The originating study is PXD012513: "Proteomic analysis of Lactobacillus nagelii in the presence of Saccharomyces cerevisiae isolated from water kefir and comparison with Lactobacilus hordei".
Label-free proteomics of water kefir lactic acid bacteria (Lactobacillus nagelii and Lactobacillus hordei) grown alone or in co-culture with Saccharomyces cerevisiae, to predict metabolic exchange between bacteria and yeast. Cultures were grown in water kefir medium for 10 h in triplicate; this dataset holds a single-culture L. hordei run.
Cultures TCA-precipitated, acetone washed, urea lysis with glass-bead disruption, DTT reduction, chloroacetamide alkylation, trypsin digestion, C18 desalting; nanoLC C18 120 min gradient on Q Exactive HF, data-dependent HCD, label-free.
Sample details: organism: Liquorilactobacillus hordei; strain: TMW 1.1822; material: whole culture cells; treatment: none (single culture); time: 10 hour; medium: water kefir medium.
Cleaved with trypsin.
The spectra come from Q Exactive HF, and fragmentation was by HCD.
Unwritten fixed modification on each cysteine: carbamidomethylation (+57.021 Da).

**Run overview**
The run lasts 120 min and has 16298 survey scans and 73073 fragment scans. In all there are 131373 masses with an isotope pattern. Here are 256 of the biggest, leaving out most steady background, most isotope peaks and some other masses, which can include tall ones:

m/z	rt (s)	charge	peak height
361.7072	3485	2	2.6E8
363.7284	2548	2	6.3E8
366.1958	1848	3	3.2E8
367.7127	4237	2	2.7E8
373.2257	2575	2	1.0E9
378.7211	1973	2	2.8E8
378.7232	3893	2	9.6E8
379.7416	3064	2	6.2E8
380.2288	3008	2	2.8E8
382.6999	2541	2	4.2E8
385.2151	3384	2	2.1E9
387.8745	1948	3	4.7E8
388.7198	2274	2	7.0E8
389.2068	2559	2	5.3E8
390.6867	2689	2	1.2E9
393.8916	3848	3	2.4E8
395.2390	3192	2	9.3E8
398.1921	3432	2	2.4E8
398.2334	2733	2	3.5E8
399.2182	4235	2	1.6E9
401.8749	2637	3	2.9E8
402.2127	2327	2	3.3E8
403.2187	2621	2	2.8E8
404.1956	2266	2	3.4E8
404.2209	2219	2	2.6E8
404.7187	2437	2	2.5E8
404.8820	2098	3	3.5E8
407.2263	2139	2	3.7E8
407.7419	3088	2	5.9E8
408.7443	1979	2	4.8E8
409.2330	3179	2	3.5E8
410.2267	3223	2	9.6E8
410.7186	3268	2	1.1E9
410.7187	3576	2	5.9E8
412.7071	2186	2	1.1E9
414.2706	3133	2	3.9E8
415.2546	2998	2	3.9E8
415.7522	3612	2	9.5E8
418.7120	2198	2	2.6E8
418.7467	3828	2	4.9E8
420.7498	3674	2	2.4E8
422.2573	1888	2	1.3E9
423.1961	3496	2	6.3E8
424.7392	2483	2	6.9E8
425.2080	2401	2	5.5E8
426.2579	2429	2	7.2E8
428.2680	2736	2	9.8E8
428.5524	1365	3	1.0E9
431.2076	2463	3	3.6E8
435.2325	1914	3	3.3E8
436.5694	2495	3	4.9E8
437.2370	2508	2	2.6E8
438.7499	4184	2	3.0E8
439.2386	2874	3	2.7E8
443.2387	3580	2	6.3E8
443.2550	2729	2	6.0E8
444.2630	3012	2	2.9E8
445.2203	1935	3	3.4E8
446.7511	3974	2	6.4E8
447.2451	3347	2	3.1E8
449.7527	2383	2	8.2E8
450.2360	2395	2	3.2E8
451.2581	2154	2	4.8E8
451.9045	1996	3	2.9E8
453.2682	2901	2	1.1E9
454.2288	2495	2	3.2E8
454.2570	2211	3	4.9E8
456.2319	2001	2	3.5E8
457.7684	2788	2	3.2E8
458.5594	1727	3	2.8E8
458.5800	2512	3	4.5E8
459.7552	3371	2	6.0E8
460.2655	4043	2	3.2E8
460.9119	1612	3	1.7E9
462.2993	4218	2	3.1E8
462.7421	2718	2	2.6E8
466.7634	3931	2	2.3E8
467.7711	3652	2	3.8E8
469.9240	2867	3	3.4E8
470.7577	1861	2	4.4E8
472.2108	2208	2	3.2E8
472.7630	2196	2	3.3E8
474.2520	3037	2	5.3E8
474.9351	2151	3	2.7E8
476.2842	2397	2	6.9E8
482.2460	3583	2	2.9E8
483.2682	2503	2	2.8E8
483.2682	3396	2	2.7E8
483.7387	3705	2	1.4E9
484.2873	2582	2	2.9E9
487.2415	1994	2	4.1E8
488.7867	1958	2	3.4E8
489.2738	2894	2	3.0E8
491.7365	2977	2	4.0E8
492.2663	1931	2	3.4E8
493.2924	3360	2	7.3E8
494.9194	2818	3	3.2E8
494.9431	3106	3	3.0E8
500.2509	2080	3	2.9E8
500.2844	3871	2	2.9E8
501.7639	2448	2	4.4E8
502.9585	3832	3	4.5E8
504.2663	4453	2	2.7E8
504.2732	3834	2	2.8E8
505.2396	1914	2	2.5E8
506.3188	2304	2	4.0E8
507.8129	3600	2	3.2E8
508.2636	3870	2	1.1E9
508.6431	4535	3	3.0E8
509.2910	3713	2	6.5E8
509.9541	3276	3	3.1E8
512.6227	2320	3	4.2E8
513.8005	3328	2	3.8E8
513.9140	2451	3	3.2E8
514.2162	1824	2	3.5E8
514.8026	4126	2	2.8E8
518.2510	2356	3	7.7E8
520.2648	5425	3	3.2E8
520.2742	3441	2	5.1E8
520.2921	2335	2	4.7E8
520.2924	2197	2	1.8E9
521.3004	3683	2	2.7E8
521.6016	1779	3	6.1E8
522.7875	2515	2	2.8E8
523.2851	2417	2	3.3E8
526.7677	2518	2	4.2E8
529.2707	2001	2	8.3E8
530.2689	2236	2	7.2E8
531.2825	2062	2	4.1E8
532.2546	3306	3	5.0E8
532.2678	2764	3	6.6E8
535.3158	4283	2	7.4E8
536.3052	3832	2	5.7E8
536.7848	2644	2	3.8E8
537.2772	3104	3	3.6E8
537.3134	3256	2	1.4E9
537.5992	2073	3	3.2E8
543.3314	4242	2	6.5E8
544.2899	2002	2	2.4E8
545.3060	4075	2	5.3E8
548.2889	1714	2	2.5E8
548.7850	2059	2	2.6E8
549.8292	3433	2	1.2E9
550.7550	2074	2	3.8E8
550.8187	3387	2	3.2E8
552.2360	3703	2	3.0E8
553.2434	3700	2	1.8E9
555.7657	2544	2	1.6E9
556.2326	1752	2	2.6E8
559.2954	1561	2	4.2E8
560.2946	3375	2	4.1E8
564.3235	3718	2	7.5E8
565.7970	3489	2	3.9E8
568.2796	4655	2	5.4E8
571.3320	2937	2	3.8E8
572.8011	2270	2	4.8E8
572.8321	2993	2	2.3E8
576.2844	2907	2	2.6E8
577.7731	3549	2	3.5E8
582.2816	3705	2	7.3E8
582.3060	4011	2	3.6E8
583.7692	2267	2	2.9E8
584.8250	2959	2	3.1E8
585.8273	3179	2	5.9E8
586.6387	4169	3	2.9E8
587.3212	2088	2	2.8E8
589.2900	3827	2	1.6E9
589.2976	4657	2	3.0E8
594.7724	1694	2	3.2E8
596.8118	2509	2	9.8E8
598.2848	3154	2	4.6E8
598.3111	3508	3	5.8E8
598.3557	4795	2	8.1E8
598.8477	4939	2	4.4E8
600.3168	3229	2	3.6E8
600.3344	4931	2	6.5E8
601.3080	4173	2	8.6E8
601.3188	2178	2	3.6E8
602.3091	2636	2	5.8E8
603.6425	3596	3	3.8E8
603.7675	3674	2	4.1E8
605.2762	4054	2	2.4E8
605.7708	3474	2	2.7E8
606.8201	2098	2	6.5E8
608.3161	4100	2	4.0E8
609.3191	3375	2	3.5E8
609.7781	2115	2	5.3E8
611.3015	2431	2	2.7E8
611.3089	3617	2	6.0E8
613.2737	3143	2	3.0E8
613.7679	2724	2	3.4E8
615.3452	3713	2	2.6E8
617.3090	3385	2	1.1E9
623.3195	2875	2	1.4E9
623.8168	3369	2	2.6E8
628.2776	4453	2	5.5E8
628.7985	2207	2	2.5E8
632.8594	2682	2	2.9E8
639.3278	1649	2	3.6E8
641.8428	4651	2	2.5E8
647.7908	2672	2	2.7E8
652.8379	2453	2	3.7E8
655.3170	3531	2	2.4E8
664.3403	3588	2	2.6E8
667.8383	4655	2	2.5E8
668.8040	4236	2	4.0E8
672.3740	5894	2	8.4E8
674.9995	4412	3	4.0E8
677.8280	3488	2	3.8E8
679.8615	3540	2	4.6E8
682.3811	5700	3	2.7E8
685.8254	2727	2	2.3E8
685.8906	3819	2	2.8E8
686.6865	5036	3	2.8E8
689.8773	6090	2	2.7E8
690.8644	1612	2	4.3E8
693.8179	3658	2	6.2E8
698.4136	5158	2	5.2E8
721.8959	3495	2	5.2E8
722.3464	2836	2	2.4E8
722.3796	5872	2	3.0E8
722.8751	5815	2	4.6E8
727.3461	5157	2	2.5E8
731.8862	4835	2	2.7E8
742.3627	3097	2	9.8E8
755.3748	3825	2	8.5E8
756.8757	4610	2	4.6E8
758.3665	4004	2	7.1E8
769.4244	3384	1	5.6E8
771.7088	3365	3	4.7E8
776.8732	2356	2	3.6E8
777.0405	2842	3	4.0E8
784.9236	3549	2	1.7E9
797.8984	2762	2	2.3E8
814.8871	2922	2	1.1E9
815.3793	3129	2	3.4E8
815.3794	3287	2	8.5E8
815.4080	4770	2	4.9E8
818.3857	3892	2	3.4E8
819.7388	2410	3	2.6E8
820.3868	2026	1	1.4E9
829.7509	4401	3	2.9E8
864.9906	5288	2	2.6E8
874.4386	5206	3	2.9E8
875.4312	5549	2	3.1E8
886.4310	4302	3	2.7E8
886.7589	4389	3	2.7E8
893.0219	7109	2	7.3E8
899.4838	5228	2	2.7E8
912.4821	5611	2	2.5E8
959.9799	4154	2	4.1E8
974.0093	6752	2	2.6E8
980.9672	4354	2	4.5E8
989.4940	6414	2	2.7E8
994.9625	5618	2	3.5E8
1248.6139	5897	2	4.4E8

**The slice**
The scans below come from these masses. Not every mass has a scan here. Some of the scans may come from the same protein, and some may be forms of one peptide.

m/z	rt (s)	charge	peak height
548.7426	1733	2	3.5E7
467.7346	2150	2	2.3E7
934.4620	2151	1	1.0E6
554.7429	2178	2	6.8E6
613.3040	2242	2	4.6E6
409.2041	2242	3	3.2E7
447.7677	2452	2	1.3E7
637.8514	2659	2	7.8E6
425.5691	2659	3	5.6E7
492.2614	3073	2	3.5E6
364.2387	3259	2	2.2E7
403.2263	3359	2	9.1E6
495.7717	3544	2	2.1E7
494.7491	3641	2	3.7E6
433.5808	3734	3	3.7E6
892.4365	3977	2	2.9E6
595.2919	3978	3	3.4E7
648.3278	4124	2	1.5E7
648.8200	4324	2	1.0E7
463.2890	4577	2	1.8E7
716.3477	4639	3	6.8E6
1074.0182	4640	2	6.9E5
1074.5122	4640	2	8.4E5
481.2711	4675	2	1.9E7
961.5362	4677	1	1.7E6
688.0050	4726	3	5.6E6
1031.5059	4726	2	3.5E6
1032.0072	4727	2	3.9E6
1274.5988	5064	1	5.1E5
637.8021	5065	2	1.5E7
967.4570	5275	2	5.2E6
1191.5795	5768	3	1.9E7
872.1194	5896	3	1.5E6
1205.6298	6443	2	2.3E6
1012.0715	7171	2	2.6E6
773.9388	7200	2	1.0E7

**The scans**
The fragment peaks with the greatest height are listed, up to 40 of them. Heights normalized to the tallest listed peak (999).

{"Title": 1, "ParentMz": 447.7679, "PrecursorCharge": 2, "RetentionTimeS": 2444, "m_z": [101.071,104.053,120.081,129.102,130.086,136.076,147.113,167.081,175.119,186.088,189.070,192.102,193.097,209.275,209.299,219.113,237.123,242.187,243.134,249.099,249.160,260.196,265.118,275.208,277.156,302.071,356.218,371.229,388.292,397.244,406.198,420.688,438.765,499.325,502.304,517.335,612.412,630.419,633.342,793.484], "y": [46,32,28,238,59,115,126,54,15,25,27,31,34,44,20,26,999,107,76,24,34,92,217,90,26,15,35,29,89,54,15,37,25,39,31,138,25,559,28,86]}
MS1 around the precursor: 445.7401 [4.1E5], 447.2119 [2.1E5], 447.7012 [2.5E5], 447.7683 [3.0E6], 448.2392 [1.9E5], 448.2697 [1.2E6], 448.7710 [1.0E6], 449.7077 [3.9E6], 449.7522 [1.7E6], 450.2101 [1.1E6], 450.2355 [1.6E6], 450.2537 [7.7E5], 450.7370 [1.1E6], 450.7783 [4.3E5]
Annotation: 147.113 (y1 +K), 275.208 (y2 +K), 388.292 (y3 +L), 517.335 (y4 +E), 630.419 (y5 +L), 793.484 (y6 +Y), 397.244 (y6(2+)), 265.118 (b2 +TY), 129.102 (y1-H2O), 130.086 (y1-NH3), 499.325 (y4-H2O), 612.412 (y5-H2O), 237.123 (a2), 438.765 (precursor-H2O(2+)), 242.187 (internal LK), 243.134 (internal LE), 249.160 (internal YL-CO), 277.156 (internal YL), 356.218 (internal LEL), 371.229 (internal ELK), 406.198 (internal YLE), 136.076 (imm. Y)
Candidate peptides:
1. TYLELKK, probability 99%

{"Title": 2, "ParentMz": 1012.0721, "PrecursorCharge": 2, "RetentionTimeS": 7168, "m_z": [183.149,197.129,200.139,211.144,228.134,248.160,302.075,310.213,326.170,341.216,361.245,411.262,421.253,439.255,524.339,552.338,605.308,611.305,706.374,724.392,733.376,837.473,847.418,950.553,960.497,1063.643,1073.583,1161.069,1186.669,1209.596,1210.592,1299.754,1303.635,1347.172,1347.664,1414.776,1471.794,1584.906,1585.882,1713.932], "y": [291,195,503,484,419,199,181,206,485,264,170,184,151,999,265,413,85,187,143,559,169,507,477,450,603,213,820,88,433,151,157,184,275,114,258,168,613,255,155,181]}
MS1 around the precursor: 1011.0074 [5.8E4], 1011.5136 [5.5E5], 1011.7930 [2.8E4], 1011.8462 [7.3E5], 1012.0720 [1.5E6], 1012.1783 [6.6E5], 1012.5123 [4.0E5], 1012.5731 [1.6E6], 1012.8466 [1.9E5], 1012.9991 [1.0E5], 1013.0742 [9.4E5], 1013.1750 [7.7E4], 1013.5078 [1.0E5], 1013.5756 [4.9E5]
Annotation: 248.160 (y2 +TK), 361.245 (y3 +L), 733.376 (y6 +NEE), 847.418 (y7 +N), 960.497 (y8 +L), 1073.583 (y9 +I), 1186.669 (y10 +I), 1299.754 (y11 +L), 1414.776 (y12 +D), 1471.794 (y13 +G), 1584.906 (y14 +L), 1713.932 (y15 +E), 211.144 (b2 +LP), 310.213 (b3 +V), 439.255 (b4 +E), 552.338 (b5 +L), 724.392 (b7 +GD), 837.473 (b8 +L), 950.553 (b9 +I), 1063.643 (b10 +I), 706.374 (b7-H2O), 183.149 (a2), 411.262 (a4), 197.129 (internal PV), 200.139 (internal LN-CO), 228.134 (internal LN), 326.170 (internal PVE), 341.216 (internal ILN), 611.305 (internal PVELGD)
Candidate peptides:
1. LPVELGDLIILNNEELTK, probability 99%

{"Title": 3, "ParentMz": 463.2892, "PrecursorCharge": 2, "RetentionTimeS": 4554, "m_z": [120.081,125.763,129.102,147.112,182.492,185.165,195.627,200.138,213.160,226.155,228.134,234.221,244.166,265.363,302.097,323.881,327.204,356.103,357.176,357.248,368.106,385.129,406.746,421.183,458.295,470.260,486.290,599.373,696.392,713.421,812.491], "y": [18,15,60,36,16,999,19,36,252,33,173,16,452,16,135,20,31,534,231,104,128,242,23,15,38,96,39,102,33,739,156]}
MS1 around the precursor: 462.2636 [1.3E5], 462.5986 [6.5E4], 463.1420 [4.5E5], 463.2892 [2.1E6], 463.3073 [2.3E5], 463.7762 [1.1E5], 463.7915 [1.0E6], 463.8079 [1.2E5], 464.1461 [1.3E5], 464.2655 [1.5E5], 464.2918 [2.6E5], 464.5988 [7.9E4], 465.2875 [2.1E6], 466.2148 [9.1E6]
Annotation: 147.112 (y1 +K), 244.166 (y2 +P), 357.248 (y3 +L), 486.290 (y4 +E), 599.373 (y5 +L), 713.421 (y6 +N), 812.491 (y7 +V), 406.746 (y7(2+)), 213.160 (b2 +LV), 327.204 (b3 +N), 129.102 (y1-H2O), 226.155 (y2-H2O), 696.392 (y6-NH3), 185.165 (a2), 200.138 (internal NL-CO), 228.134 (internal NL), 357.176 (internal NLE), 470.260 (internal NLEL)
Candidate peptides:
1. LVNLELPK, probability 99%

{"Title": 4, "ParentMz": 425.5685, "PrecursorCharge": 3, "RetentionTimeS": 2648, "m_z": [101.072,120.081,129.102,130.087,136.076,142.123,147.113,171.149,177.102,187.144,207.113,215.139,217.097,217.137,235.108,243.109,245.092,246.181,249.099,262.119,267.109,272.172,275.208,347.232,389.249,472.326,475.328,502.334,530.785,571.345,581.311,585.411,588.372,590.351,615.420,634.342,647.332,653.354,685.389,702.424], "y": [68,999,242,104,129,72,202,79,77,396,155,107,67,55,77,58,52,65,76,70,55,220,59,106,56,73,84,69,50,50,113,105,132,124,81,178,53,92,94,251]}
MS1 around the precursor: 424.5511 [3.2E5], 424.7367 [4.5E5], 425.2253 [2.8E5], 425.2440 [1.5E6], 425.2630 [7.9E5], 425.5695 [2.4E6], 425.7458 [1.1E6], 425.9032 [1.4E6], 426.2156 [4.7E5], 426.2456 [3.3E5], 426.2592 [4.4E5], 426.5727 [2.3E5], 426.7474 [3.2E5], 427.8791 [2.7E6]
Annotation: 147.113 (y1 +K), 275.208 (y2 +K), 475.328 (y4 +SL), 590.351 (y5 +D), 530.785 (y9(2+)), 581.311 (y10(2+) +T), 215.139 (b2 +LT), 129.102 (y1-H2O), 130.087 (y1-NH3), 187.144 (a2), 101.072 (imm. Q)
Candidate peptides:
1. LTDNQLDSLKK, probability 99%

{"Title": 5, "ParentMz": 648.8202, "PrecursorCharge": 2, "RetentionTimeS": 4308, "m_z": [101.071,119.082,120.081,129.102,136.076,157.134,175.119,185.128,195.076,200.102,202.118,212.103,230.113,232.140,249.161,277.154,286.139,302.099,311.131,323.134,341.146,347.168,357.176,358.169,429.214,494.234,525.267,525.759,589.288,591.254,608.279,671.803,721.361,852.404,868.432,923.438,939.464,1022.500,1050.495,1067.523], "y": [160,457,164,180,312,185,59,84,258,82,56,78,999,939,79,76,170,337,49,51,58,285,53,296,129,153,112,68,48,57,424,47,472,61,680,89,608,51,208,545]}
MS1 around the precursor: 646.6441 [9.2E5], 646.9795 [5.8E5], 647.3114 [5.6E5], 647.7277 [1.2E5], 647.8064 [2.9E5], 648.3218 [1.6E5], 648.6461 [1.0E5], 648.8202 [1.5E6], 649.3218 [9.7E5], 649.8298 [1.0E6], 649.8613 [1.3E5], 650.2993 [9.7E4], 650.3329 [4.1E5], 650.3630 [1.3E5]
Annotation: 175.119 (y1 +R), 232.140 (y2 +G), 347.168 (y3 +N[Deamidated]), 494.234 (y4 +F), 608.279 (y5 +N), 721.361 (y6 +I), 868.432 (y7 +F), 939.464 (y8 +A), 1067.523 (y9 +Q), 230.113 (b2 +TQ), 358.169 (b3 +Q), 429.214 (b4 +A), 591.254 (y5-NH3), 1050.495 (y9-NH3), 525.759 (y9-NH3(2+)), 212.103 (b2-H2O), 341.146 (b3-NH3), 202.118 (a2), 200.102 (internal QA), 101.071 (imm. Q), 120.081 (imm. F)
Candidate peptides:
1. TQQAFINFN[Deamidated]GR, probability 99%

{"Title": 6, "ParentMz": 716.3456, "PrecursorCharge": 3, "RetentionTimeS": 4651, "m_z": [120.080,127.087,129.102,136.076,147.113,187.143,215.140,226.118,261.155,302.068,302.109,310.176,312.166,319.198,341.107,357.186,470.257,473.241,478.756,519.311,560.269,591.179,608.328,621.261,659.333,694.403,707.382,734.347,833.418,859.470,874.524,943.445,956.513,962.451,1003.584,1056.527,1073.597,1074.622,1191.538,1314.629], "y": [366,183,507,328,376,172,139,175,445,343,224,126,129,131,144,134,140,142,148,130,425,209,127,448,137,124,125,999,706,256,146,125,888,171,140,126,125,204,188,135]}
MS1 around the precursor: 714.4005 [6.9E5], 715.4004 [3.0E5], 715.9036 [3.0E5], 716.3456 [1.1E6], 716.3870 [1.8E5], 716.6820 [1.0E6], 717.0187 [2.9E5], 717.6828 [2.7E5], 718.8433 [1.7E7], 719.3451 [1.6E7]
Annotation: 147.113 (y1 +K), 310.176 (y2 +Y), 473.241 (y3 +Y), 560.269 (y4 +S), 659.333 (y5 +V), 859.470 (y7 +SL), 956.513 (y8 +P), 478.756 (y8(2+)), 1314.629 (y11 +END), 621.261 (b5), 734.347 (b6 +L), 833.418 (b7 +V), 962.451 (b8 +E), 1191.538 (b10 +ND), 129.102 (y1-H2O), 136.076 (imm. Y)
Candidate peptides:
1. GRDYELVENDPSLVSYYK, probability 99%

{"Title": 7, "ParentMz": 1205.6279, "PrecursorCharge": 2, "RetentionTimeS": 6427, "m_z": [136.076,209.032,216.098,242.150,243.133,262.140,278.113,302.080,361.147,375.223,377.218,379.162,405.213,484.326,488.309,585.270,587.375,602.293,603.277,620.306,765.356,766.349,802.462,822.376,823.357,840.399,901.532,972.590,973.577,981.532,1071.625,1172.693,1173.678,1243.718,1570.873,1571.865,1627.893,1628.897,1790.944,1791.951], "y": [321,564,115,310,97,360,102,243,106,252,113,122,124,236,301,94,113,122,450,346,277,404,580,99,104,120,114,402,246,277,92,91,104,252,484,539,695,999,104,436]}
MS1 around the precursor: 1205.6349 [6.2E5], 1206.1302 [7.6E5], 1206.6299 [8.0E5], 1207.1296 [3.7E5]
Annotation: 262.140 (y2 +DK), 375.223 (y3 +I), 488.309 (y4 +L), 587.375 (y5 +V), 802.462 (y7 +SQ), 901.532 (y8 +V), 972.590 (y9 +A), 1071.625 (y10 +V), 1172.693 (y11 +T), 1243.718 (y12 +A), 1570.873 (y15 +PTE), 1627.893 (y16 +G), 1790.944 (y17 +Y), 242.150 (b3 +AGI), 405.213 (b4 +Y), 620.306 (b6 +NT), 840.399 (b8 +YG), 602.293 (b6-H2O), 603.277 (b6-NH3), 765.356 (b7-H2O), 766.349 (b7-NH3), 822.376 (b8-H2O), 823.357 (b8-NH3), 377.218 (a4), 216.098 (internal NT), 278.113 (internal YN), 379.162 (internal YNT), 136.076 (imm. Y), 1571.865 (y15 iso1), 1628.897 (y16 iso1)
Candidate peptides:
1. AGIYNTYGPTEATVAVSQVLIDK, probability 99%

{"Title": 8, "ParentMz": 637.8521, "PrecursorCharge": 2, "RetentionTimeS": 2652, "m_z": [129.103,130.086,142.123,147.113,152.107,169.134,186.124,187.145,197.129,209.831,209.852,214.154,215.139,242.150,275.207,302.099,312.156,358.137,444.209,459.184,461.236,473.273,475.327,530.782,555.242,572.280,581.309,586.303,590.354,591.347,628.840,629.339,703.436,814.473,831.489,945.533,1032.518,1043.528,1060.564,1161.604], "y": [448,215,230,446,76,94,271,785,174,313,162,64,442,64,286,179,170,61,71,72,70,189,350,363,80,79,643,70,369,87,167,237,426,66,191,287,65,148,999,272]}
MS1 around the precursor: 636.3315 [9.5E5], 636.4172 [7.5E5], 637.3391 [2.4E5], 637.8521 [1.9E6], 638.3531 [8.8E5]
The same neutral mass as scan 4, at another charge and at about the same time. Shared peaks include scan 4's b2, y1, y2, y4, y5, y9(2+) and y10(2+).
Annotation: 147.113 (y1 +K), 275.207 (y2 +K), 475.327 (y4 +SL), 590.354 (y5 +D), 703.436 (y6 +L), 831.489 (y7 +Q), 945.533 (y8 +N), 473.273 (y8(2+)), 1060.564 (y9 +D), 530.782 (y9(2+)), 1161.604 (y10 +T), 581.309 (y10(2+)), 215.139 (b2 +LT), 444.209 (b4 +DN), 129.103 (y1-H2O), 130.086 (y1-NH3), 814.473 (y7-NH3), 1043.528 (y9-NH3), 197.129 (b2-H2O), 312.156 (b3-H2O), 555.242 (b5-NH3), 187.145 (a2), 628.840 (precursor-H2O(2+)), 629.339 (precursor-NH3(2+)), 214.154 (internal QL-CO), 242.150 (internal QL), 358.137 (internal DNQ), 459.184 (internal TDNQ)
Candidate peptides:
1. LTDNQLDSLKK, probability 99%

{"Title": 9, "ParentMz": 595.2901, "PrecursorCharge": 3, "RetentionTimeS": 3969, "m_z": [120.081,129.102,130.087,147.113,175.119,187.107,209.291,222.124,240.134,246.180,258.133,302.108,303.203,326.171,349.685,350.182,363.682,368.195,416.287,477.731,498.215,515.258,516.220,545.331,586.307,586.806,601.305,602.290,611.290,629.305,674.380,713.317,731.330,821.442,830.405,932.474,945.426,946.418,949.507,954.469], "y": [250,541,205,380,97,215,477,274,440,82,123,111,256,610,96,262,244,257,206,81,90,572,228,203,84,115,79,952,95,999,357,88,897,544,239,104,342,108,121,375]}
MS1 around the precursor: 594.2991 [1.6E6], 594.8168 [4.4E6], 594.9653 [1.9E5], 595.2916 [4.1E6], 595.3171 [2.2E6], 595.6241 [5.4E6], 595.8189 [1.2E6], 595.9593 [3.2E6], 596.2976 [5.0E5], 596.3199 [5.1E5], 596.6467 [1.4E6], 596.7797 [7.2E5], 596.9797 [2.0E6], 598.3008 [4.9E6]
Annotation: 175.119 (y1 +R), 515.258 (y4 +PNE), 258.133 (y4(2+)), 602.290 (y5 +S), 731.330 (y6 +E), 830.405 (y7 +V), 945.426 (y8 +D), 516.220 (b5), 629.305 (b6 +I), 363.682 (b7(2+) +P), 954.469 (b9 +LD), 713.317 (y6-H2O), 498.215 (b5-H2O), 611.290 (b6-H2O), 326.171 (internal PLD)
Candidate peptides:
1. AGHSYIPLDVESPNER, probability 99%

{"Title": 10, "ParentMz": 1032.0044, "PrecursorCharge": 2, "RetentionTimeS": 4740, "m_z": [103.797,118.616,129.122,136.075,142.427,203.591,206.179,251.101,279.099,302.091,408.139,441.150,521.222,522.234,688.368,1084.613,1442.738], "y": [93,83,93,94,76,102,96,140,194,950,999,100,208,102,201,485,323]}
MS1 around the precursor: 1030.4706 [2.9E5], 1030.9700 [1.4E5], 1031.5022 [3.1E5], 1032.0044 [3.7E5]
Annotation: 688.368 (y5), 1084.613 (y9), 1442.738 (y12 +END), 279.099 (b2 +DY), 408.139 (b3 +E), 521.222 (b4 +L), 251.101 (a2), 136.075 (imm. Y)
Candidate peptides:
1. DYELVENDPSLVSYYKK selected as M+1, probability 90%

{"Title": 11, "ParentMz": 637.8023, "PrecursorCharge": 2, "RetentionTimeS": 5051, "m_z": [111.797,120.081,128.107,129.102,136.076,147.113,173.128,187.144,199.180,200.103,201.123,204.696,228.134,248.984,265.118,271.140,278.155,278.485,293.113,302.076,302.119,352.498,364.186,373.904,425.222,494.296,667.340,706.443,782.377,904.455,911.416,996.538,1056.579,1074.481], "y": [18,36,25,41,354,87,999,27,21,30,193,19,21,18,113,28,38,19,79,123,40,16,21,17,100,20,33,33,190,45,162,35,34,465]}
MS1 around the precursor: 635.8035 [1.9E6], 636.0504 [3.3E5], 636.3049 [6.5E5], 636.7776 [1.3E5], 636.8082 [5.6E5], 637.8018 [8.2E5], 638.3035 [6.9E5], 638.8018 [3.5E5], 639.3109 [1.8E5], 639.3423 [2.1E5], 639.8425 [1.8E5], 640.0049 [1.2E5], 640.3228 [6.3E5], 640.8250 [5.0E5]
Annotation: 147.113 (y1 +K), 278.155 (y2 +M), 425.222 (y3 +F), 782.377 (y6 +DEL), 911.416 (y7 +E), 1074.481 (y8 +Y), 201.123 (b2 +SI), 364.186 (b3 +Y), 129.102 (y1-H2O), 173.128 (a2), 265.118 (internal YE-CO), 293.113 (internal YE), 120.081 (imm. F), 136.076 (imm. Y)
Candidate peptides:
1. SIYEDELFMK, probability 99%

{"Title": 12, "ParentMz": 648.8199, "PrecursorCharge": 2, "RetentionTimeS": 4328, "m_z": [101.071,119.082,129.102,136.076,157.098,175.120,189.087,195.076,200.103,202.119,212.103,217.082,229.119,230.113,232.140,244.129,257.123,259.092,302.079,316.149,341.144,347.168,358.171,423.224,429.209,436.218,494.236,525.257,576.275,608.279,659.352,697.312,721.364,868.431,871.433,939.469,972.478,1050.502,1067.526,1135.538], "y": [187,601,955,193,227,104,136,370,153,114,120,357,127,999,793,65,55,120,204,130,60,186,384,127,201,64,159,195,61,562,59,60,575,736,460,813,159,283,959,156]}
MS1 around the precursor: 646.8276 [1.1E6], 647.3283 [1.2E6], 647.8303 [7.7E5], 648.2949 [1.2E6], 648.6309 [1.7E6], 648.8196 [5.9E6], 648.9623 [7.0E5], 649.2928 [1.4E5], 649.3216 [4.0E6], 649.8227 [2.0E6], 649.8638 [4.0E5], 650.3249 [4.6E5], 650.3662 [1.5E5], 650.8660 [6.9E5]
The same precursor as scan 5 and at about the same time. Recurring here: that scan's y2, y3, y4, y5, y6, y7, y8 and y9.
Annotation: 175.120 (y1 +R), 232.140 (y2 +G), 347.168 (y3 +N[Deamidated]), 494.236 (y4 +F), 608.279 (y5 +N), 721.364 (y6 +I), 868.431 (y7 +F), 939.469 (y8 +A), 1067.526 (y9 +Q), 230.113 (b2 +TQ), 358.171 (b3 +Q), 429.209 (b4 +A), 576.275 (b5 +F), 1050.502 (y9-NH3), 212.103 (b2-H2O), 341.144 (b3-NH3), 202.119 (a2), 200.103 (internal QA), 257.123 (internal QQ), 101.071 (imm. Q)
Candidate peptides:
1. TQQAFINFN[Deamidated]GR, probability 99%

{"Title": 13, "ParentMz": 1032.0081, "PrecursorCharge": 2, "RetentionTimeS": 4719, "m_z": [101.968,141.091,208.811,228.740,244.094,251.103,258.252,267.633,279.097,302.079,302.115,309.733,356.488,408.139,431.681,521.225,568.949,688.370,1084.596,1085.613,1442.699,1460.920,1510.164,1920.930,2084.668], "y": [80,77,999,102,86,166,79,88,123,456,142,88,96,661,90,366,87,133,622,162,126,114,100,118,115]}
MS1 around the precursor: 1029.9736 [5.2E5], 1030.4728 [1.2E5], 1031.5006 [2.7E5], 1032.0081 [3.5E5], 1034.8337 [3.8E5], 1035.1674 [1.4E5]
Annotation: 688.370 (y5), 1084.596 (y9), 1442.699 (y12 +END), 279.097 (b2 +DY), 408.139 (b3 +E), 521.225 (b4 +L), 251.103 (a2), 244.094 (internal EN)
Candidate peptides:
1. DYELVENDPSLVSYYKK selected as M+1, probability 90%

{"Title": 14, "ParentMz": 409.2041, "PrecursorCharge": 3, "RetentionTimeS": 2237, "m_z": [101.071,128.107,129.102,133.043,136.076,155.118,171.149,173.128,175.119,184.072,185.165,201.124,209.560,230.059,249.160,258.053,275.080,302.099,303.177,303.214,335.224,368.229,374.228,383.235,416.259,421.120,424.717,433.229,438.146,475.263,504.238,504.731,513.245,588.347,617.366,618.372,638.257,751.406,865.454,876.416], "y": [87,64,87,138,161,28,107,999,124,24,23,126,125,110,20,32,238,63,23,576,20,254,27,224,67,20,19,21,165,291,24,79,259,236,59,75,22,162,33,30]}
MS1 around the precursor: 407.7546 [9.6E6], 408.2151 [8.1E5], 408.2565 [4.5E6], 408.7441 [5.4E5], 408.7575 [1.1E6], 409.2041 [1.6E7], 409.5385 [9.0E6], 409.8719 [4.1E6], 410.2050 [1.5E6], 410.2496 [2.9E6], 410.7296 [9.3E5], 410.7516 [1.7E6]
Annotation: 175.119 (y1 +R), 303.214 (y2 +K), 475.263 (y4 +GD), 588.347 (y5 +L), 751.406 (y6 +Y), 865.454 (y7 +N), 433.229 (y7(2+)), 513.245 (y8(2+) +C), 201.124 (b2 +TV), 638.257 (b5 +CNY), 424.717 (y7-NH3(2+)), 504.238 (y8-H2O(2+)), 504.731 (y8-NH3(2+)), 173.128 (a2), 275.080 (internal CN), 438.146 (internal CNY), 133.043 (imm. C(cam)), 136.076 (imm. Y)
Candidate peptides:
1. TVCNYLGDKR, probability 99%

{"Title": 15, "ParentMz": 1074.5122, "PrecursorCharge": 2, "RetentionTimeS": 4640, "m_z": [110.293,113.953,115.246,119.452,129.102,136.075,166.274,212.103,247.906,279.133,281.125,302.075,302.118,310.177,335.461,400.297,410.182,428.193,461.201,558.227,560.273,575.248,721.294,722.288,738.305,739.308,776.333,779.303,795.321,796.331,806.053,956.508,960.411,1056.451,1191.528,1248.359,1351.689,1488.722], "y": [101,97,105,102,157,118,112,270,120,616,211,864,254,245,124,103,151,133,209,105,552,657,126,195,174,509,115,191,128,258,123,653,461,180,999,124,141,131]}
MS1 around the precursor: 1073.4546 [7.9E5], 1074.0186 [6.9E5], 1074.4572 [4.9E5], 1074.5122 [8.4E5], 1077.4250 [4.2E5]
Annotation: 310.177 (y2 +YK), 560.273 (y4 +SY), 956.508 (y8), 1191.528 (b10), 129.102 (y1-H2O), 136.075 (imm. Y)
Candidate peptides:
1. GRDYELVENDPSLVSYYK selected as M+1, probability 60%

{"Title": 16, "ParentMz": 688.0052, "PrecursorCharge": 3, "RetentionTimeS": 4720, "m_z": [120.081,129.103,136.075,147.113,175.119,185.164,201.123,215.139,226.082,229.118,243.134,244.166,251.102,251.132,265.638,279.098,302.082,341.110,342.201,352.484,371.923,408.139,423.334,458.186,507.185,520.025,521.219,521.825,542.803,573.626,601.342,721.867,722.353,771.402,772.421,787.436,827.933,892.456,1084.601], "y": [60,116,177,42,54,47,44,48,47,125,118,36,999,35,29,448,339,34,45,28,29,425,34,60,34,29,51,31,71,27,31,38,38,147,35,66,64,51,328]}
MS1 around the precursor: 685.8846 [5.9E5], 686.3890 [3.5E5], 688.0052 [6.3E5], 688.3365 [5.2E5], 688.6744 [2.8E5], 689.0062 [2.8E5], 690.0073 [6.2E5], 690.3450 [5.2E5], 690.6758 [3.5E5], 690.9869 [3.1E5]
Annotation: 147.113 (y1 +K), 601.342 (y4 +YYK), 787.436 (y6 +VS), 1084.601 (y9 +PSL), 542.803 (y9(2+)), 721.867 (y12(2+) +END), 771.402 (y13(2+) +V), 827.933 (y14(2+) +L), 892.456 (y15(2+) +E), 279.098 (b2 +DY), 408.139 (b3 +E), 521.219 (b4 +L), 129.103 (y1-H2O), 251.102 (a2), 201.123 (internal SL), 215.139 (internal EL-CO), 229.118 (internal VE), 243.134 (internal EL), 342.201 (internal ELV), 458.186 (internal VEND), 136.075 (imm. Y)
Candidate peptides:
1. DYELVENDPSLVSYYKK, probability 99%

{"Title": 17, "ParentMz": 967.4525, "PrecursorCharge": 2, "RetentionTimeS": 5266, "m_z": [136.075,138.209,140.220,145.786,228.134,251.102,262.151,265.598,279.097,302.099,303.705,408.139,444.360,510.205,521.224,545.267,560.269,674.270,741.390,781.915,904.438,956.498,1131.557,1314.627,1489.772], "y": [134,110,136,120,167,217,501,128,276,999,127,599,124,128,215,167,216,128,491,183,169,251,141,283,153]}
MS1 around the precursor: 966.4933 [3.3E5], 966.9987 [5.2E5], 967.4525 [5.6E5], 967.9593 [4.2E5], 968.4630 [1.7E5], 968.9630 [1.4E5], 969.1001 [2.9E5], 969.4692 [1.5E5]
Relative to scan 16, this peptide measures about 128.10 Da lighter. Shared peaks include scan 16's b2, b3 and b4. Shifted by that mass: that scan's y9 to 956.498 (y8 here).
Annotation: 560.269 (y4), 956.498 (y8), 1314.627 (y11 +END), 279.097 (b2 +DY), 408.139 (b3 +E), 521.224 (b4 +L), 251.102 (a2), 136.075 (imm. Y)
Candidate peptides:
1. DYELVENDPSLVSYYK, probability 90%

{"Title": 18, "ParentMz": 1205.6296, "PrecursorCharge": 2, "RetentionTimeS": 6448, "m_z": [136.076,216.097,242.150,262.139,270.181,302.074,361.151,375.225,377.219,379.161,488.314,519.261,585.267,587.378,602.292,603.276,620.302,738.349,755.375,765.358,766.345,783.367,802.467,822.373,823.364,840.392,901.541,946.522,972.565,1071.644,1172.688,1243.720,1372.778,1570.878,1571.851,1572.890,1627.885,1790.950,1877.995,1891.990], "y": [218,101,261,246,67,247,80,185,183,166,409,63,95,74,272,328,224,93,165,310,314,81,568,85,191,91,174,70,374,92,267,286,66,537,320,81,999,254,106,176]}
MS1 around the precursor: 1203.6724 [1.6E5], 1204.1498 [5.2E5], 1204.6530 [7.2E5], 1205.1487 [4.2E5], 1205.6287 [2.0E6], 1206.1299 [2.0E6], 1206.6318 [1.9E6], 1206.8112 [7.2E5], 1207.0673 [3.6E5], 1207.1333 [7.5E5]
The same precursor as scan 7 and at about the same time. The peaks in common include scan 7's y7, y8, y10, y11, y12, y15, y16 and y17.
Annotation: 262.139 (y2 +DK), 375.225 (y3 +I), 488.314 (y4 +L), 587.378 (y5 +V), 802.467 (y7 +SQ), 901.541 (y8 +V), 972.565 (y9 +A), 1071.644 (y10 +V), 1172.688 (y11 +T), 1243.720 (y12 +A), 1372.778 (y13 +E), 1570.878 (y15 +PT), 1627.885 (y16 +G), 1790.950 (y17 +Y), 1891.990 (y18 +T), 946.522 (y18(2+)), 242.150 (b3 +AGI), 519.261 (b5 +YN), 620.302 (b6 +T), 783.367 (b7 +Y), 840.392 (b8 +G), 602.292 (b6-H2O), 603.276 (b6-NH3), 765.358 (b7-H2O), 766.345 (b7-NH3), 822.373 (b8-H2O), 823.364 (b8-NH3), 755.375 (a7), 216.097 (internal NT), 270.181 (internal VAV), 361.151 (internal YNT-H2O), 379.161 (internal YNT), 136.076 (imm. Y)
Candidate peptides:
1. AGIYNTYGPTEATVAVSQVLIDK, probability 99%

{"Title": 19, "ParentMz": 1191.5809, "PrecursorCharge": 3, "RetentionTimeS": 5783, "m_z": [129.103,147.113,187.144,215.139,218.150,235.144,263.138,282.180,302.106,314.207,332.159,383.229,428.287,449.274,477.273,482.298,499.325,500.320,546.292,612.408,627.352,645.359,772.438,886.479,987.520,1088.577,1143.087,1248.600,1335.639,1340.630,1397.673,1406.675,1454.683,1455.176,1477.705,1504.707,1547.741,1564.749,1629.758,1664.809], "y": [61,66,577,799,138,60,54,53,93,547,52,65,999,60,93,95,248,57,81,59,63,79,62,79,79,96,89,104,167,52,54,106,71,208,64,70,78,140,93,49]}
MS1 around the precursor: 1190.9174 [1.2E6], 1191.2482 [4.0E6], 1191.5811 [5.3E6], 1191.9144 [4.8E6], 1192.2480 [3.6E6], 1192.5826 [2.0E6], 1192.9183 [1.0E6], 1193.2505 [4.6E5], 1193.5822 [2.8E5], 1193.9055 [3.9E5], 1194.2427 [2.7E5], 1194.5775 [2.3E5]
Annotation: nothing assigned
Candidate peptides: unidentified

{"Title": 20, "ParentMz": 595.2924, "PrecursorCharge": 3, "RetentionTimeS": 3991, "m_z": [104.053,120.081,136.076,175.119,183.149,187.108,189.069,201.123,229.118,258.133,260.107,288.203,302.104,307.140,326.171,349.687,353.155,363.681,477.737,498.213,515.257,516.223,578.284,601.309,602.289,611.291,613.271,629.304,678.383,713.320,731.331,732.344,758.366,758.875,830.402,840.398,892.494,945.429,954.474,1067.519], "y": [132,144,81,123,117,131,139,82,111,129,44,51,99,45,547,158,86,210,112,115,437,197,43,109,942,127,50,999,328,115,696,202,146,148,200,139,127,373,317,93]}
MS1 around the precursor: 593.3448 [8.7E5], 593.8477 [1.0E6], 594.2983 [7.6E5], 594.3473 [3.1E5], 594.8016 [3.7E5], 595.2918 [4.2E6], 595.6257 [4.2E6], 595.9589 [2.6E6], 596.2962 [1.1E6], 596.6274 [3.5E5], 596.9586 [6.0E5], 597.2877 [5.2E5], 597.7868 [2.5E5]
Same precursor as scan 9 and at about the same time. The peaks in common include scan 9's b9, y1, y4, y4(2+), y5, y6, y7 and y8.
Annotation: 175.119 (y1 +R), 515.257 (y4 +PNE), 258.133 (y4(2+)), 602.289 (y5 +S), 731.331 (y6 +E), 830.402 (y7 +V), 945.429 (y8 +D), 578.284 (y10(2+) +PL), 353.155 (b4), 516.223 (b5 +Y), 629.304 (b6 +I), 363.681 (b7(2+) +P), 954.474 (b9 +LD), 477.737 (b9(2+)), 713.320 (y6-H2O), 498.213 (b5-H2O), 611.291 (b6-H2O), 732.344 (b14-NH3(2+)), 601.309 (a6), 201.123 (internal LD-CO), 229.118 (internal LD), 326.171 (internal PLD), 136.076 (imm. Y)
Candidate peptides:
1. AGHSYIPLDVESPNER, probability 99%

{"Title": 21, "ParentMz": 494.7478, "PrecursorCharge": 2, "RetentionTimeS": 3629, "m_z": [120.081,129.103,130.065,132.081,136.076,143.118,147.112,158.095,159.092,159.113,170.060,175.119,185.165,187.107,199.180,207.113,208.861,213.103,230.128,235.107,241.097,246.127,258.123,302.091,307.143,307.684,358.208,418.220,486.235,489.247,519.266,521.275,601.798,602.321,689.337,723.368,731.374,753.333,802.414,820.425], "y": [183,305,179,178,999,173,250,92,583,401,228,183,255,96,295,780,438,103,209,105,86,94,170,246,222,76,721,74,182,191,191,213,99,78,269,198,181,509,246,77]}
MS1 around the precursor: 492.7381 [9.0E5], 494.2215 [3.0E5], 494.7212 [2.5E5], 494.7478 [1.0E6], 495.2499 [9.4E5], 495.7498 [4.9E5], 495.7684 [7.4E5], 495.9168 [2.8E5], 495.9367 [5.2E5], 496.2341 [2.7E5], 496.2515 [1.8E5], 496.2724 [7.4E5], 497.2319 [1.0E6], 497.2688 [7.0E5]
Annotation: 147.112 (y1 +K), 358.208 (y3 +PN), 489.247 (y4 +M), 731.374 (y6 +EI), 802.414 (y7 +A), 258.123 (b2 +WA), 129.103 (y1-H2O), 230.128 (a2), 486.235 (precursor-NH3(2+)), 159.092 (imm. W)
Candidate peptides:
1. WAEIMPNK, probability 99%

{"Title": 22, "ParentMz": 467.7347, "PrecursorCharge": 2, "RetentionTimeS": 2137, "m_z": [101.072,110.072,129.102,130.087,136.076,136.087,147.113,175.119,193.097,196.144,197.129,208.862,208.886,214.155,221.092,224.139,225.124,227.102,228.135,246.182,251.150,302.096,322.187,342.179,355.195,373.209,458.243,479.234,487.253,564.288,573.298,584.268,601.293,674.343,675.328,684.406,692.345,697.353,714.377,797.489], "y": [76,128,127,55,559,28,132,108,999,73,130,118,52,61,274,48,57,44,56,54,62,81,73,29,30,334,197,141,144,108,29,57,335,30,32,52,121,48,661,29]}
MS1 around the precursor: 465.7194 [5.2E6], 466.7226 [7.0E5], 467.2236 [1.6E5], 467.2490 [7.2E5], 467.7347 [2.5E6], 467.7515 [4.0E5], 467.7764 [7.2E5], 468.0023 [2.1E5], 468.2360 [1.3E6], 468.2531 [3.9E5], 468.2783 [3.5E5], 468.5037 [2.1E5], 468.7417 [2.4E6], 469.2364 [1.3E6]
Annotation: 147.113 (y1 +K), 373.209 (y3 +PE), 487.253 (y4 +N), 601.293 (y5 +N), 714.377 (y6 +L), 221.092 (b2 +GY), 129.102 (y1-H2O), 130.087 (y1-NH3), 355.195 (y3-H2O), 584.268 (y5-NH3), 697.353 (y6-NH3), 193.097 (a2), 227.102 (internal PE), 228.135 (internal LN), 342.179 (internal LNN), 136.076 (imm. Y)
Candidate peptides:
1. GYLNNPEK, probability 99%

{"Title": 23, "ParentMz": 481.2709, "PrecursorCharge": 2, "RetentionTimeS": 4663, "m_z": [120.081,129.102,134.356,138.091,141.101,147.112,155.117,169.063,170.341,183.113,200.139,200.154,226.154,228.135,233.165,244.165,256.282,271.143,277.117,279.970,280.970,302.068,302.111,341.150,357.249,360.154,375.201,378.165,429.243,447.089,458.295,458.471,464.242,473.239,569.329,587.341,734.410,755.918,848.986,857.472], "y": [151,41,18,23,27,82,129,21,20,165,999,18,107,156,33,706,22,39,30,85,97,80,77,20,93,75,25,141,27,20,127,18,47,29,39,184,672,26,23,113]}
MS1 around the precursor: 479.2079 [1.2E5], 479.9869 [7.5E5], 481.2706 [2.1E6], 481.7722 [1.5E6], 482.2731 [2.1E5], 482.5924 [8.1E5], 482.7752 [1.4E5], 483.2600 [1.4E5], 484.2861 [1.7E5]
Annotation: 147.112 (y1 +K), 244.165 (y2 +P), 357.249 (y3 +L), 458.295 (y4 +T), 587.341 (y5 +E), 734.410 (y6 +F), 228.135 (b2 +NL), 375.201 (b3 +F), 129.102 (y1-H2O), 226.154 (y2-H2O), 569.329 (y5-H2O), 200.139 (a2), 277.117 (internal FE), 360.154 (internal FET-H2O), 378.165 (internal FET), 120.081 (imm. F)
Candidate peptides:
1. NLFETLPK, probability 99%

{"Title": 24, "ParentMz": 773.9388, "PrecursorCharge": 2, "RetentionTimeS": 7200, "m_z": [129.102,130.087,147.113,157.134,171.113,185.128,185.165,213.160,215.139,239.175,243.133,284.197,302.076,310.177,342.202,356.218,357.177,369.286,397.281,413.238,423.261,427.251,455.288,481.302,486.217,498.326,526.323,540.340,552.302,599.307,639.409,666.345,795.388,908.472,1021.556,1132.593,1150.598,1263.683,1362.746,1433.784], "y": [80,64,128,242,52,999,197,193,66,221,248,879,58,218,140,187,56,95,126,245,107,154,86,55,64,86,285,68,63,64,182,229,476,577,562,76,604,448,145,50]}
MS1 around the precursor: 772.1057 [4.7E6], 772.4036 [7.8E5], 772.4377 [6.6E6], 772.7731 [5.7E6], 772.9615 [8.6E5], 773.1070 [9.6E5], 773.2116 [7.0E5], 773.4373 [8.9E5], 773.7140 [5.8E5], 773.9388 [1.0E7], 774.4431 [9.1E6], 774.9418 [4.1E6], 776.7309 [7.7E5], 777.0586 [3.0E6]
Annotation: 147.113 (y1 +K), 310.177 (y2 +Y), 423.261 (y3 +L), 552.302 (y4 +E), 666.345 (y5 +N), 795.388 (y6 +E), 908.472 (y7 +I), 1021.556 (y8 +L), 1150.598 (y9 +E), 1263.683 (y10 +L), 1362.746 (y11 +V), 1433.784 (y12 +A), 185.128 (b2 +IA), 284.197 (b3 +V), 397.281 (b4 +L), 526.323 (b5 +E), 639.409 (b6 +L), 129.102 (y1-H2O), 130.087 (y1-NH3), 1132.593 (y9-H2O), 157.134 (a2), 369.286 (a4), 498.326 (a5), 171.113 (internal AV), 185.165 (internal VL-CO), 213.160 (internal VL), 215.139 (internal LE-CO), 243.133 (internal LE), 342.202 (internal VLE), 356.218 (internal LEL), 357.177 (internal IEN), 413.238 (internal AVLE), 455.288 (internal VLEL), 486.217 (internal IENE)
Candidate peptides:
1. IAVLELIENELYK, probability 99%

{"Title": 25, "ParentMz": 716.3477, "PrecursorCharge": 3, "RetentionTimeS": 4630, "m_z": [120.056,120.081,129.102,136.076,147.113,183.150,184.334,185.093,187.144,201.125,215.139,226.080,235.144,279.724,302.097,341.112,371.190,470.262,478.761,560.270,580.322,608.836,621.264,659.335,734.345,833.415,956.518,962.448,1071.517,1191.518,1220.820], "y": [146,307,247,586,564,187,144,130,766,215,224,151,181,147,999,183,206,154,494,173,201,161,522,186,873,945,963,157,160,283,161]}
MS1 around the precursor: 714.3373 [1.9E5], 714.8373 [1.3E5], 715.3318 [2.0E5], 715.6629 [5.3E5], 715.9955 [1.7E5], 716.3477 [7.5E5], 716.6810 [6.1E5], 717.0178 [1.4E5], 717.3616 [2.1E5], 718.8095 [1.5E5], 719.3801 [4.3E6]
The same precursor as scan 6 and at about the same time. The peaks in common include that scan's b7, b8, b10, y1, y4, y5, y8 and y8(2+).
Annotation: 147.113 (y1 +K), 560.270 (y4 +SYY), 659.335 (y5 +V), 956.518 (y8 +PSL), 478.761 (y8(2+)), 1071.517 (y9 +D), 621.264 (b5), 734.345 (b6 +L), 833.415 (b7 +V), 962.448 (b8 +E), 1191.518 (b10 +ND), 129.102 (y1-H2O), 185.093 (internal PS), 201.125 (internal SL), 136.076 (imm. Y)
Candidate peptides:
1. GRDYELVENDPSLVSYYK, probability 99%

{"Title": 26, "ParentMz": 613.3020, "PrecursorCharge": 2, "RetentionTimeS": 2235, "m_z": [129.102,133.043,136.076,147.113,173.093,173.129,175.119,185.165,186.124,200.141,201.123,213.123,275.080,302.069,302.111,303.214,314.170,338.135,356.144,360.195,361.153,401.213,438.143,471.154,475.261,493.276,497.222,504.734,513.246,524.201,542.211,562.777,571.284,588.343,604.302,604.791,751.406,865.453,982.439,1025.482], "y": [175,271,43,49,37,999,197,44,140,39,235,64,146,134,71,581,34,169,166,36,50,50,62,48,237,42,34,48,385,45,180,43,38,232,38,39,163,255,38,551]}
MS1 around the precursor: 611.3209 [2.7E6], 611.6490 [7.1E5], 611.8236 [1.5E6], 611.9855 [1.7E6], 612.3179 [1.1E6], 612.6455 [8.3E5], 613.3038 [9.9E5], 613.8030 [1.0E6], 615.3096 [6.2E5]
Same neutral mass as scan 14, in a different charge state and at about the same time. The peaks in common include scan 14's b2, y1, y2, y4, y5, y6, y7 and y8(2+).
Annotation: 175.119 (y1 +R), 303.214 (y2 +K), 475.261 (y4 +GD), 588.343 (y5 +L), 751.406 (y6 +Y), 865.453 (y7 +N), 1025.482 (y8 +C), 513.246 (y8(2+)), 562.777 (y9(2+) +V), 201.123 (b2 +TV), 361.153 (b3 +C), 401.213 (y3-NH3), 504.734 (y8-NH3(2+)), 173.129 (a2), 604.302 (precursor-H2O(2+)), 604.791 (precursor-NH3(2+)), 275.080 (internal CN), 438.143 (internal CNY), 133.043 (imm. C(cam)), 136.076 (imm. Y)
Candidate peptides:
1. TVCNYLGDKR, probability 99%

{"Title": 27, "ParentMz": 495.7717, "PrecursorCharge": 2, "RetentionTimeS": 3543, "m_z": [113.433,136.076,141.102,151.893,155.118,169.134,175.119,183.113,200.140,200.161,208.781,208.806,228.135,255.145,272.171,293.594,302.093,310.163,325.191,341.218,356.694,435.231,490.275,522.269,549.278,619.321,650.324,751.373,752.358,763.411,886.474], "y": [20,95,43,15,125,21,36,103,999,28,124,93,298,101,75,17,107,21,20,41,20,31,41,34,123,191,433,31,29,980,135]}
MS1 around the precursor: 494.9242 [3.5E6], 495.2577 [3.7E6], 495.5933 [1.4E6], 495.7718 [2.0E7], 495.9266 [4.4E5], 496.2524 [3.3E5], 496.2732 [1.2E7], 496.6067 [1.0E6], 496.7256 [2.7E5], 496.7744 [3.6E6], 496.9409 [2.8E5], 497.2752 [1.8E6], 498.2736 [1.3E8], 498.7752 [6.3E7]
Annotation: 175.119 (y1 +R), 272.171 (y2 +P), 435.231 (y3 +Y), 549.278 (y4 +N), 650.324 (y5 +T), 763.411 (y6 +L), 228.135 (b2 +NI), 341.218 (b3 +L), 255.145 (y2-NH3), 200.140 (a2), 136.076 (imm. Y)
Candidate peptides:
1. NILTNYPR, probability 99%

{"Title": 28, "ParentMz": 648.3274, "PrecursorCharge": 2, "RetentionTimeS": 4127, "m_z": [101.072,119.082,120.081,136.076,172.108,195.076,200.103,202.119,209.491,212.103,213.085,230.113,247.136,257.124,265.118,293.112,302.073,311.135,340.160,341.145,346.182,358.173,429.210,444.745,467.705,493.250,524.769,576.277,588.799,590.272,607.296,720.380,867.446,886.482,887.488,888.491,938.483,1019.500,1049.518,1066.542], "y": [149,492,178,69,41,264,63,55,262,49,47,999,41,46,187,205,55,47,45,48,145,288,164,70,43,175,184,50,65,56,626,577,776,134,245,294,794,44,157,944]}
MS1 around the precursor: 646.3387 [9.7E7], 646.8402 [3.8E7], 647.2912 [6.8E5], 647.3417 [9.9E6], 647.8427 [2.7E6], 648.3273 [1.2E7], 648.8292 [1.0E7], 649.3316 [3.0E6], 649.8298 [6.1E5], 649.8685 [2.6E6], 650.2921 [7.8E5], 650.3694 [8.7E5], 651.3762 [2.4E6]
Against scan 12, this peptide measures about 0.98 Da lighter. The peaks in common include scan 12's b2, b3, b4 and b5. Moved by the same mass: that scan's y3 to 346.182, y4 to 493.250, y5 to 607.296, y6 to 720.380, y7 to 867.446.
Annotation: 346.182 (y3 +NGR), 493.250 (y4 +F), 607.296 (y5 +N), 720.380 (y6 +I), 867.446 (y7 +F), 938.483 (y8 +A), 1066.542 (y9 +Q), 230.113 (b2 +TQ), 358.173 (b3 +Q), 429.210 (b4 +A), 576.277 (b5 +F), 590.272 (y5-NH3), 1049.518 (y9-NH3), 212.103 (b2-H2O), 213.085 (b2-NH3), 340.160 (b3-H2O), 341.145 (b3-NH3), 202.119 (a2), 172.108 (internal QA-CO), 200.103 (internal QA), 257.124 (internal QQ), 101.072 (imm. Q), 120.081 (imm. F)
Candidate peptides:
1. TQQAFINFNGR, probability 99%

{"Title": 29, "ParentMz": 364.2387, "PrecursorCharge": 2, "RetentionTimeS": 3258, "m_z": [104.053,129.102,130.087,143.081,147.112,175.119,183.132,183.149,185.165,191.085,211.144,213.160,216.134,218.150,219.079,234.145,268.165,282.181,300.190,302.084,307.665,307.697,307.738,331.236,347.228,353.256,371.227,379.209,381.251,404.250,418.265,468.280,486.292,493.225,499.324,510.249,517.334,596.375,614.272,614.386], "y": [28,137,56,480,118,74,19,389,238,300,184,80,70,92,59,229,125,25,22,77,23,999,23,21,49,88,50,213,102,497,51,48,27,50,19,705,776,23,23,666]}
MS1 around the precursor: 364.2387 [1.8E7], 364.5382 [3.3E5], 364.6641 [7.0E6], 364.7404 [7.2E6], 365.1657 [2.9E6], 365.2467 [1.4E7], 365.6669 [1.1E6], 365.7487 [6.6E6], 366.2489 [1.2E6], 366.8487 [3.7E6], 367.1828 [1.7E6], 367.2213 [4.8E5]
Annotation: 147.112 (y1 +K), 234.145 (y2 +S), 347.228 (y3 +I), 404.250 (y4 +G), 517.334 (y5 +I), 614.386 (y6 +P), 307.697 (y6(2+)), 211.144 (b2 +LP), 381.251 (b4 +IG), 129.102 (y1-H2O), 130.087 (y1-NH3), 216.134 (y2-H2O), 499.324 (y5-H2O), 596.375 (y6-H2O), 183.149 (a2), 353.256 (a4), 268.165 (internal PIG), 371.227 (internal IGIS), 468.280 (internal PIGIS)
Candidate peptides:
1. LPIGISK, probability 99%

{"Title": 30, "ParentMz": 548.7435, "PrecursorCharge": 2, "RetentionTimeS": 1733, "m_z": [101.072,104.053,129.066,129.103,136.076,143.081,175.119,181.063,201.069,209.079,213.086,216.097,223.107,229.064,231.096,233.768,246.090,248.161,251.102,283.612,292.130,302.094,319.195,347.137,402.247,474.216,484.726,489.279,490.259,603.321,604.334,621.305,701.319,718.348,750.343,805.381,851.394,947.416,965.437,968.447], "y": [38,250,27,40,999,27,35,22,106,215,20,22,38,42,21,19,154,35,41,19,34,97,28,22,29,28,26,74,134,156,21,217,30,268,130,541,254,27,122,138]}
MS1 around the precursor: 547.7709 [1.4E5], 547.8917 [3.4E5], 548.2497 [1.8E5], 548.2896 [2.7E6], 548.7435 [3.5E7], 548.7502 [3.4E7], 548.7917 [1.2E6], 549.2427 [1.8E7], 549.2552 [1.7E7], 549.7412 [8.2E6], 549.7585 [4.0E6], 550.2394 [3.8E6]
Annotation: 248.161 (y2 +TK), 319.195 (y3 +A), 490.259 (y5 +GN), 621.305 (y6 +M), 750.343 (y7 +E), 851.394 (y8 +T), 965.437 (y9 +N), 246.090 (b2 +MN), 347.137 (b3 +T), 129.103 (y1-H2O), 947.416 (y9-H2O), 474.216 (y9-H2O(2+)), 229.064 (b2-NH3), 104.053 (imm. M)
Candidate peptides:
1. MNTEMGNATK, probability 99%

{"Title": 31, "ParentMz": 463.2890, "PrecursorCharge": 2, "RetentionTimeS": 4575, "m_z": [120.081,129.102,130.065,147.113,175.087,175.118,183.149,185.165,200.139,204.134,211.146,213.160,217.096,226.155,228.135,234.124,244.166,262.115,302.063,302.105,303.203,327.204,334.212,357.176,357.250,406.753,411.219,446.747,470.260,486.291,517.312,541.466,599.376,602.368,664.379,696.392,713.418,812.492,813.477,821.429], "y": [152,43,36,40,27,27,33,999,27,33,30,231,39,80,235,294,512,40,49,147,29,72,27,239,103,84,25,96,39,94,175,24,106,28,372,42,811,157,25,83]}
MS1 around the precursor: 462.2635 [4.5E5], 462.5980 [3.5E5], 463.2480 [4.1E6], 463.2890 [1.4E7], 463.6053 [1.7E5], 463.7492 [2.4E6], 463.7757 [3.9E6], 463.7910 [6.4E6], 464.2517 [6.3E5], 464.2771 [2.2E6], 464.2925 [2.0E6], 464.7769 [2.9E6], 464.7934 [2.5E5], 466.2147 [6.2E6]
Same precursor as scan 3 and at about the same time. Recurring here: scan 3's y1, y2, y3, y4, y5, y6, y7 and y7(2+).
Annotation: 147.113 (y1 +K), 244.166 (y2 +P), 357.250 (y3 +L), 486.291 (y4 +E), 599.376 (y5 +L), 713.418 (y6 +N), 812.492 (y7 +V), 406.753 (y7(2+)), 213.160 (b2 +LV), 327.204 (b3 +N), 129.102 (y1-H2O), 226.155 (y2-H2O), 696.392 (y6-NH3), 185.165 (a2), 183.149 (internal LP-CO), 200.139 (internal NL-CO), 211.146 (internal LP), 228.135 (internal NL), 357.176 (internal NLE), 470.260 (internal NLEL)
Candidate peptides:
1. LVNLELPK, probability 99%

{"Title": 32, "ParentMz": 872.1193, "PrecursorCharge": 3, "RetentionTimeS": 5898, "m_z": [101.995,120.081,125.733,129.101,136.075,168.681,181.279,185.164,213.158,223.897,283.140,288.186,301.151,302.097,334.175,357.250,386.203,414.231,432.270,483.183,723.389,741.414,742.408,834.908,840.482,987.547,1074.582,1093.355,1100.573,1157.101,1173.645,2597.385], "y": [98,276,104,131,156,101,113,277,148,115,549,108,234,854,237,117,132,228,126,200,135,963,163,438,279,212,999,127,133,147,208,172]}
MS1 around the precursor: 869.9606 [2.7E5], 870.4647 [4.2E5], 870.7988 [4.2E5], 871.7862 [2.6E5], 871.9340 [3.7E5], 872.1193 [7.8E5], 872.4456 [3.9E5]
Annotation: 834.908 (y14(2+)), 1100.573 (y19(2+)), 1157.101 (y20(2+) +I), 301.151 (b3 +ATQ), 414.231 (b4 +I), 129.101 (y1-H2O), 283.140 (b3-H2O), 334.175 (internal VAY), 120.081 (imm. F), 136.075 (imm. Y)
Candidate peptides:
1. ATQIVAYVVPKENEFESEFALTK selected as M+1, probability 60%

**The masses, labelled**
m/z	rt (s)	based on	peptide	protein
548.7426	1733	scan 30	MNTEMGNATK	Deoxynucleoside kinase (A0A3Q8CBT7)
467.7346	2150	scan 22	GYLNNPEK	dltA
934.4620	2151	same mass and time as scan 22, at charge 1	GYLNNPEK	dltA
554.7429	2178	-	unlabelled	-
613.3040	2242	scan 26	TVCNYLGDKR	dltA
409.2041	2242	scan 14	TVCNYLGDKR	dltA
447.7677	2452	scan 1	TYLELKK	dltA
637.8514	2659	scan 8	LTDNQLDSLKK	Deoxynucleoside kinase (A0A3Q8CBT7)
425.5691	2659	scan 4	LTDNQLDSLKK	Deoxynucleoside kinase (A0A3Q8CBT7)
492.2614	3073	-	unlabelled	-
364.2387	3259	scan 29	LPIGISK	dltA
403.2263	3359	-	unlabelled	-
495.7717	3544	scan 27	NILTNYPR	dltA
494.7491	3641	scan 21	WAEIMPNK	dltA
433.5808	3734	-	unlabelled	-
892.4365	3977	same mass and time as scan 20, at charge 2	AGHSYIPLDVESPNER	dltA
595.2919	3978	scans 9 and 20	AGHSYIPLDVESPNER	dltA
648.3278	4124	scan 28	TQQAFINFNGR	dltA
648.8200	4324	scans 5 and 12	TQQAFINFN[Deamidated]GR	dltA
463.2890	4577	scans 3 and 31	LVNLELPK	dltA
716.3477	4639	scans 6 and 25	GRDYELVENDPSLVSYYK	Deoxynucleoside kinase (A0A3Q8CBT7)
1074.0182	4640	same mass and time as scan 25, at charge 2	GRDYELVENDPSLVSYYK	Deoxynucleoside kinase (A0A3Q8CBT7)
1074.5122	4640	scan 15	GRDYELVENDPSLVSYYK selected as M+1 (uncertain)	Deoxynucleoside kinase (A0A3Q8CBT7), if the peptide is right
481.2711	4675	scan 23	NLFETLPK	dltA
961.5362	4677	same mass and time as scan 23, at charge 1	NLFETLPK	dltA
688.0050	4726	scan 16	DYELVENDPSLVSYYKK	Deoxynucleoside kinase (A0A3Q8CBT7)
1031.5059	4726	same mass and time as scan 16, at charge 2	DYELVENDPSLVSYYKK	Deoxynucleoside kinase (A0A3Q8CBT7)
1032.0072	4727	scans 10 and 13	DYELVENDPSLVSYYKK selected as M+1	Deoxynucleoside kinase (A0A3Q8CBT7)
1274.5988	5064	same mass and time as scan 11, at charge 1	SIYEDELFMK	Deoxynucleoside kinase (A0A3Q8CBT7)
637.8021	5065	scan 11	SIYEDELFMK	Deoxynucleoside kinase (A0A3Q8CBT7)
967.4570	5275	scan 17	DYELVENDPSLVSYYK	Deoxynucleoside kinase (A0A3Q8CBT7)
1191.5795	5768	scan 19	unlabelled	-
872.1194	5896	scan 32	ATQIVAYVVPKENEFESEFALTK selected as M+1 (uncertain)	dltA, if the peptide is right
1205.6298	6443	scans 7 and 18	AGIYNTYGPTEATVAVSQVLIDK	dltA
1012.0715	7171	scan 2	LPVELGDLIILNNEELTK	dltA
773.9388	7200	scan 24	IAVLELIENELYK	Deoxynucleoside kinase (A0A3Q8CBT7)

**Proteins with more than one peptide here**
- Scans 1, 2, 3, 5, 7, 9, 12, 14, 18, 20, 21, 22, 23, 26, 27, 28, 29 and 31: 12 peptides of D-alanine--D-alanyl carrier protein ligase (dltA, A0A3S6QSW9, Liquorilactobacillus hordei). These scans cover residues 28-52, 61-68, 92-107, 126-143, 244-251, 306-343 and 376-394 of its 524 residues. Scan 32 may belong here too.
- Scans 4, 6, 8, 10, 11, 13, 16, 17, 24, 25 and 30: 7 peptides of Deoxynucleoside kinase (BSQ49_00210, A0A3Q8CBT7, Liquorilactobacillus hordei). These scans cover residues 93-112, 159-177, 212-224 and 228-238 of its 244 residues. Scan 15 may belong here too.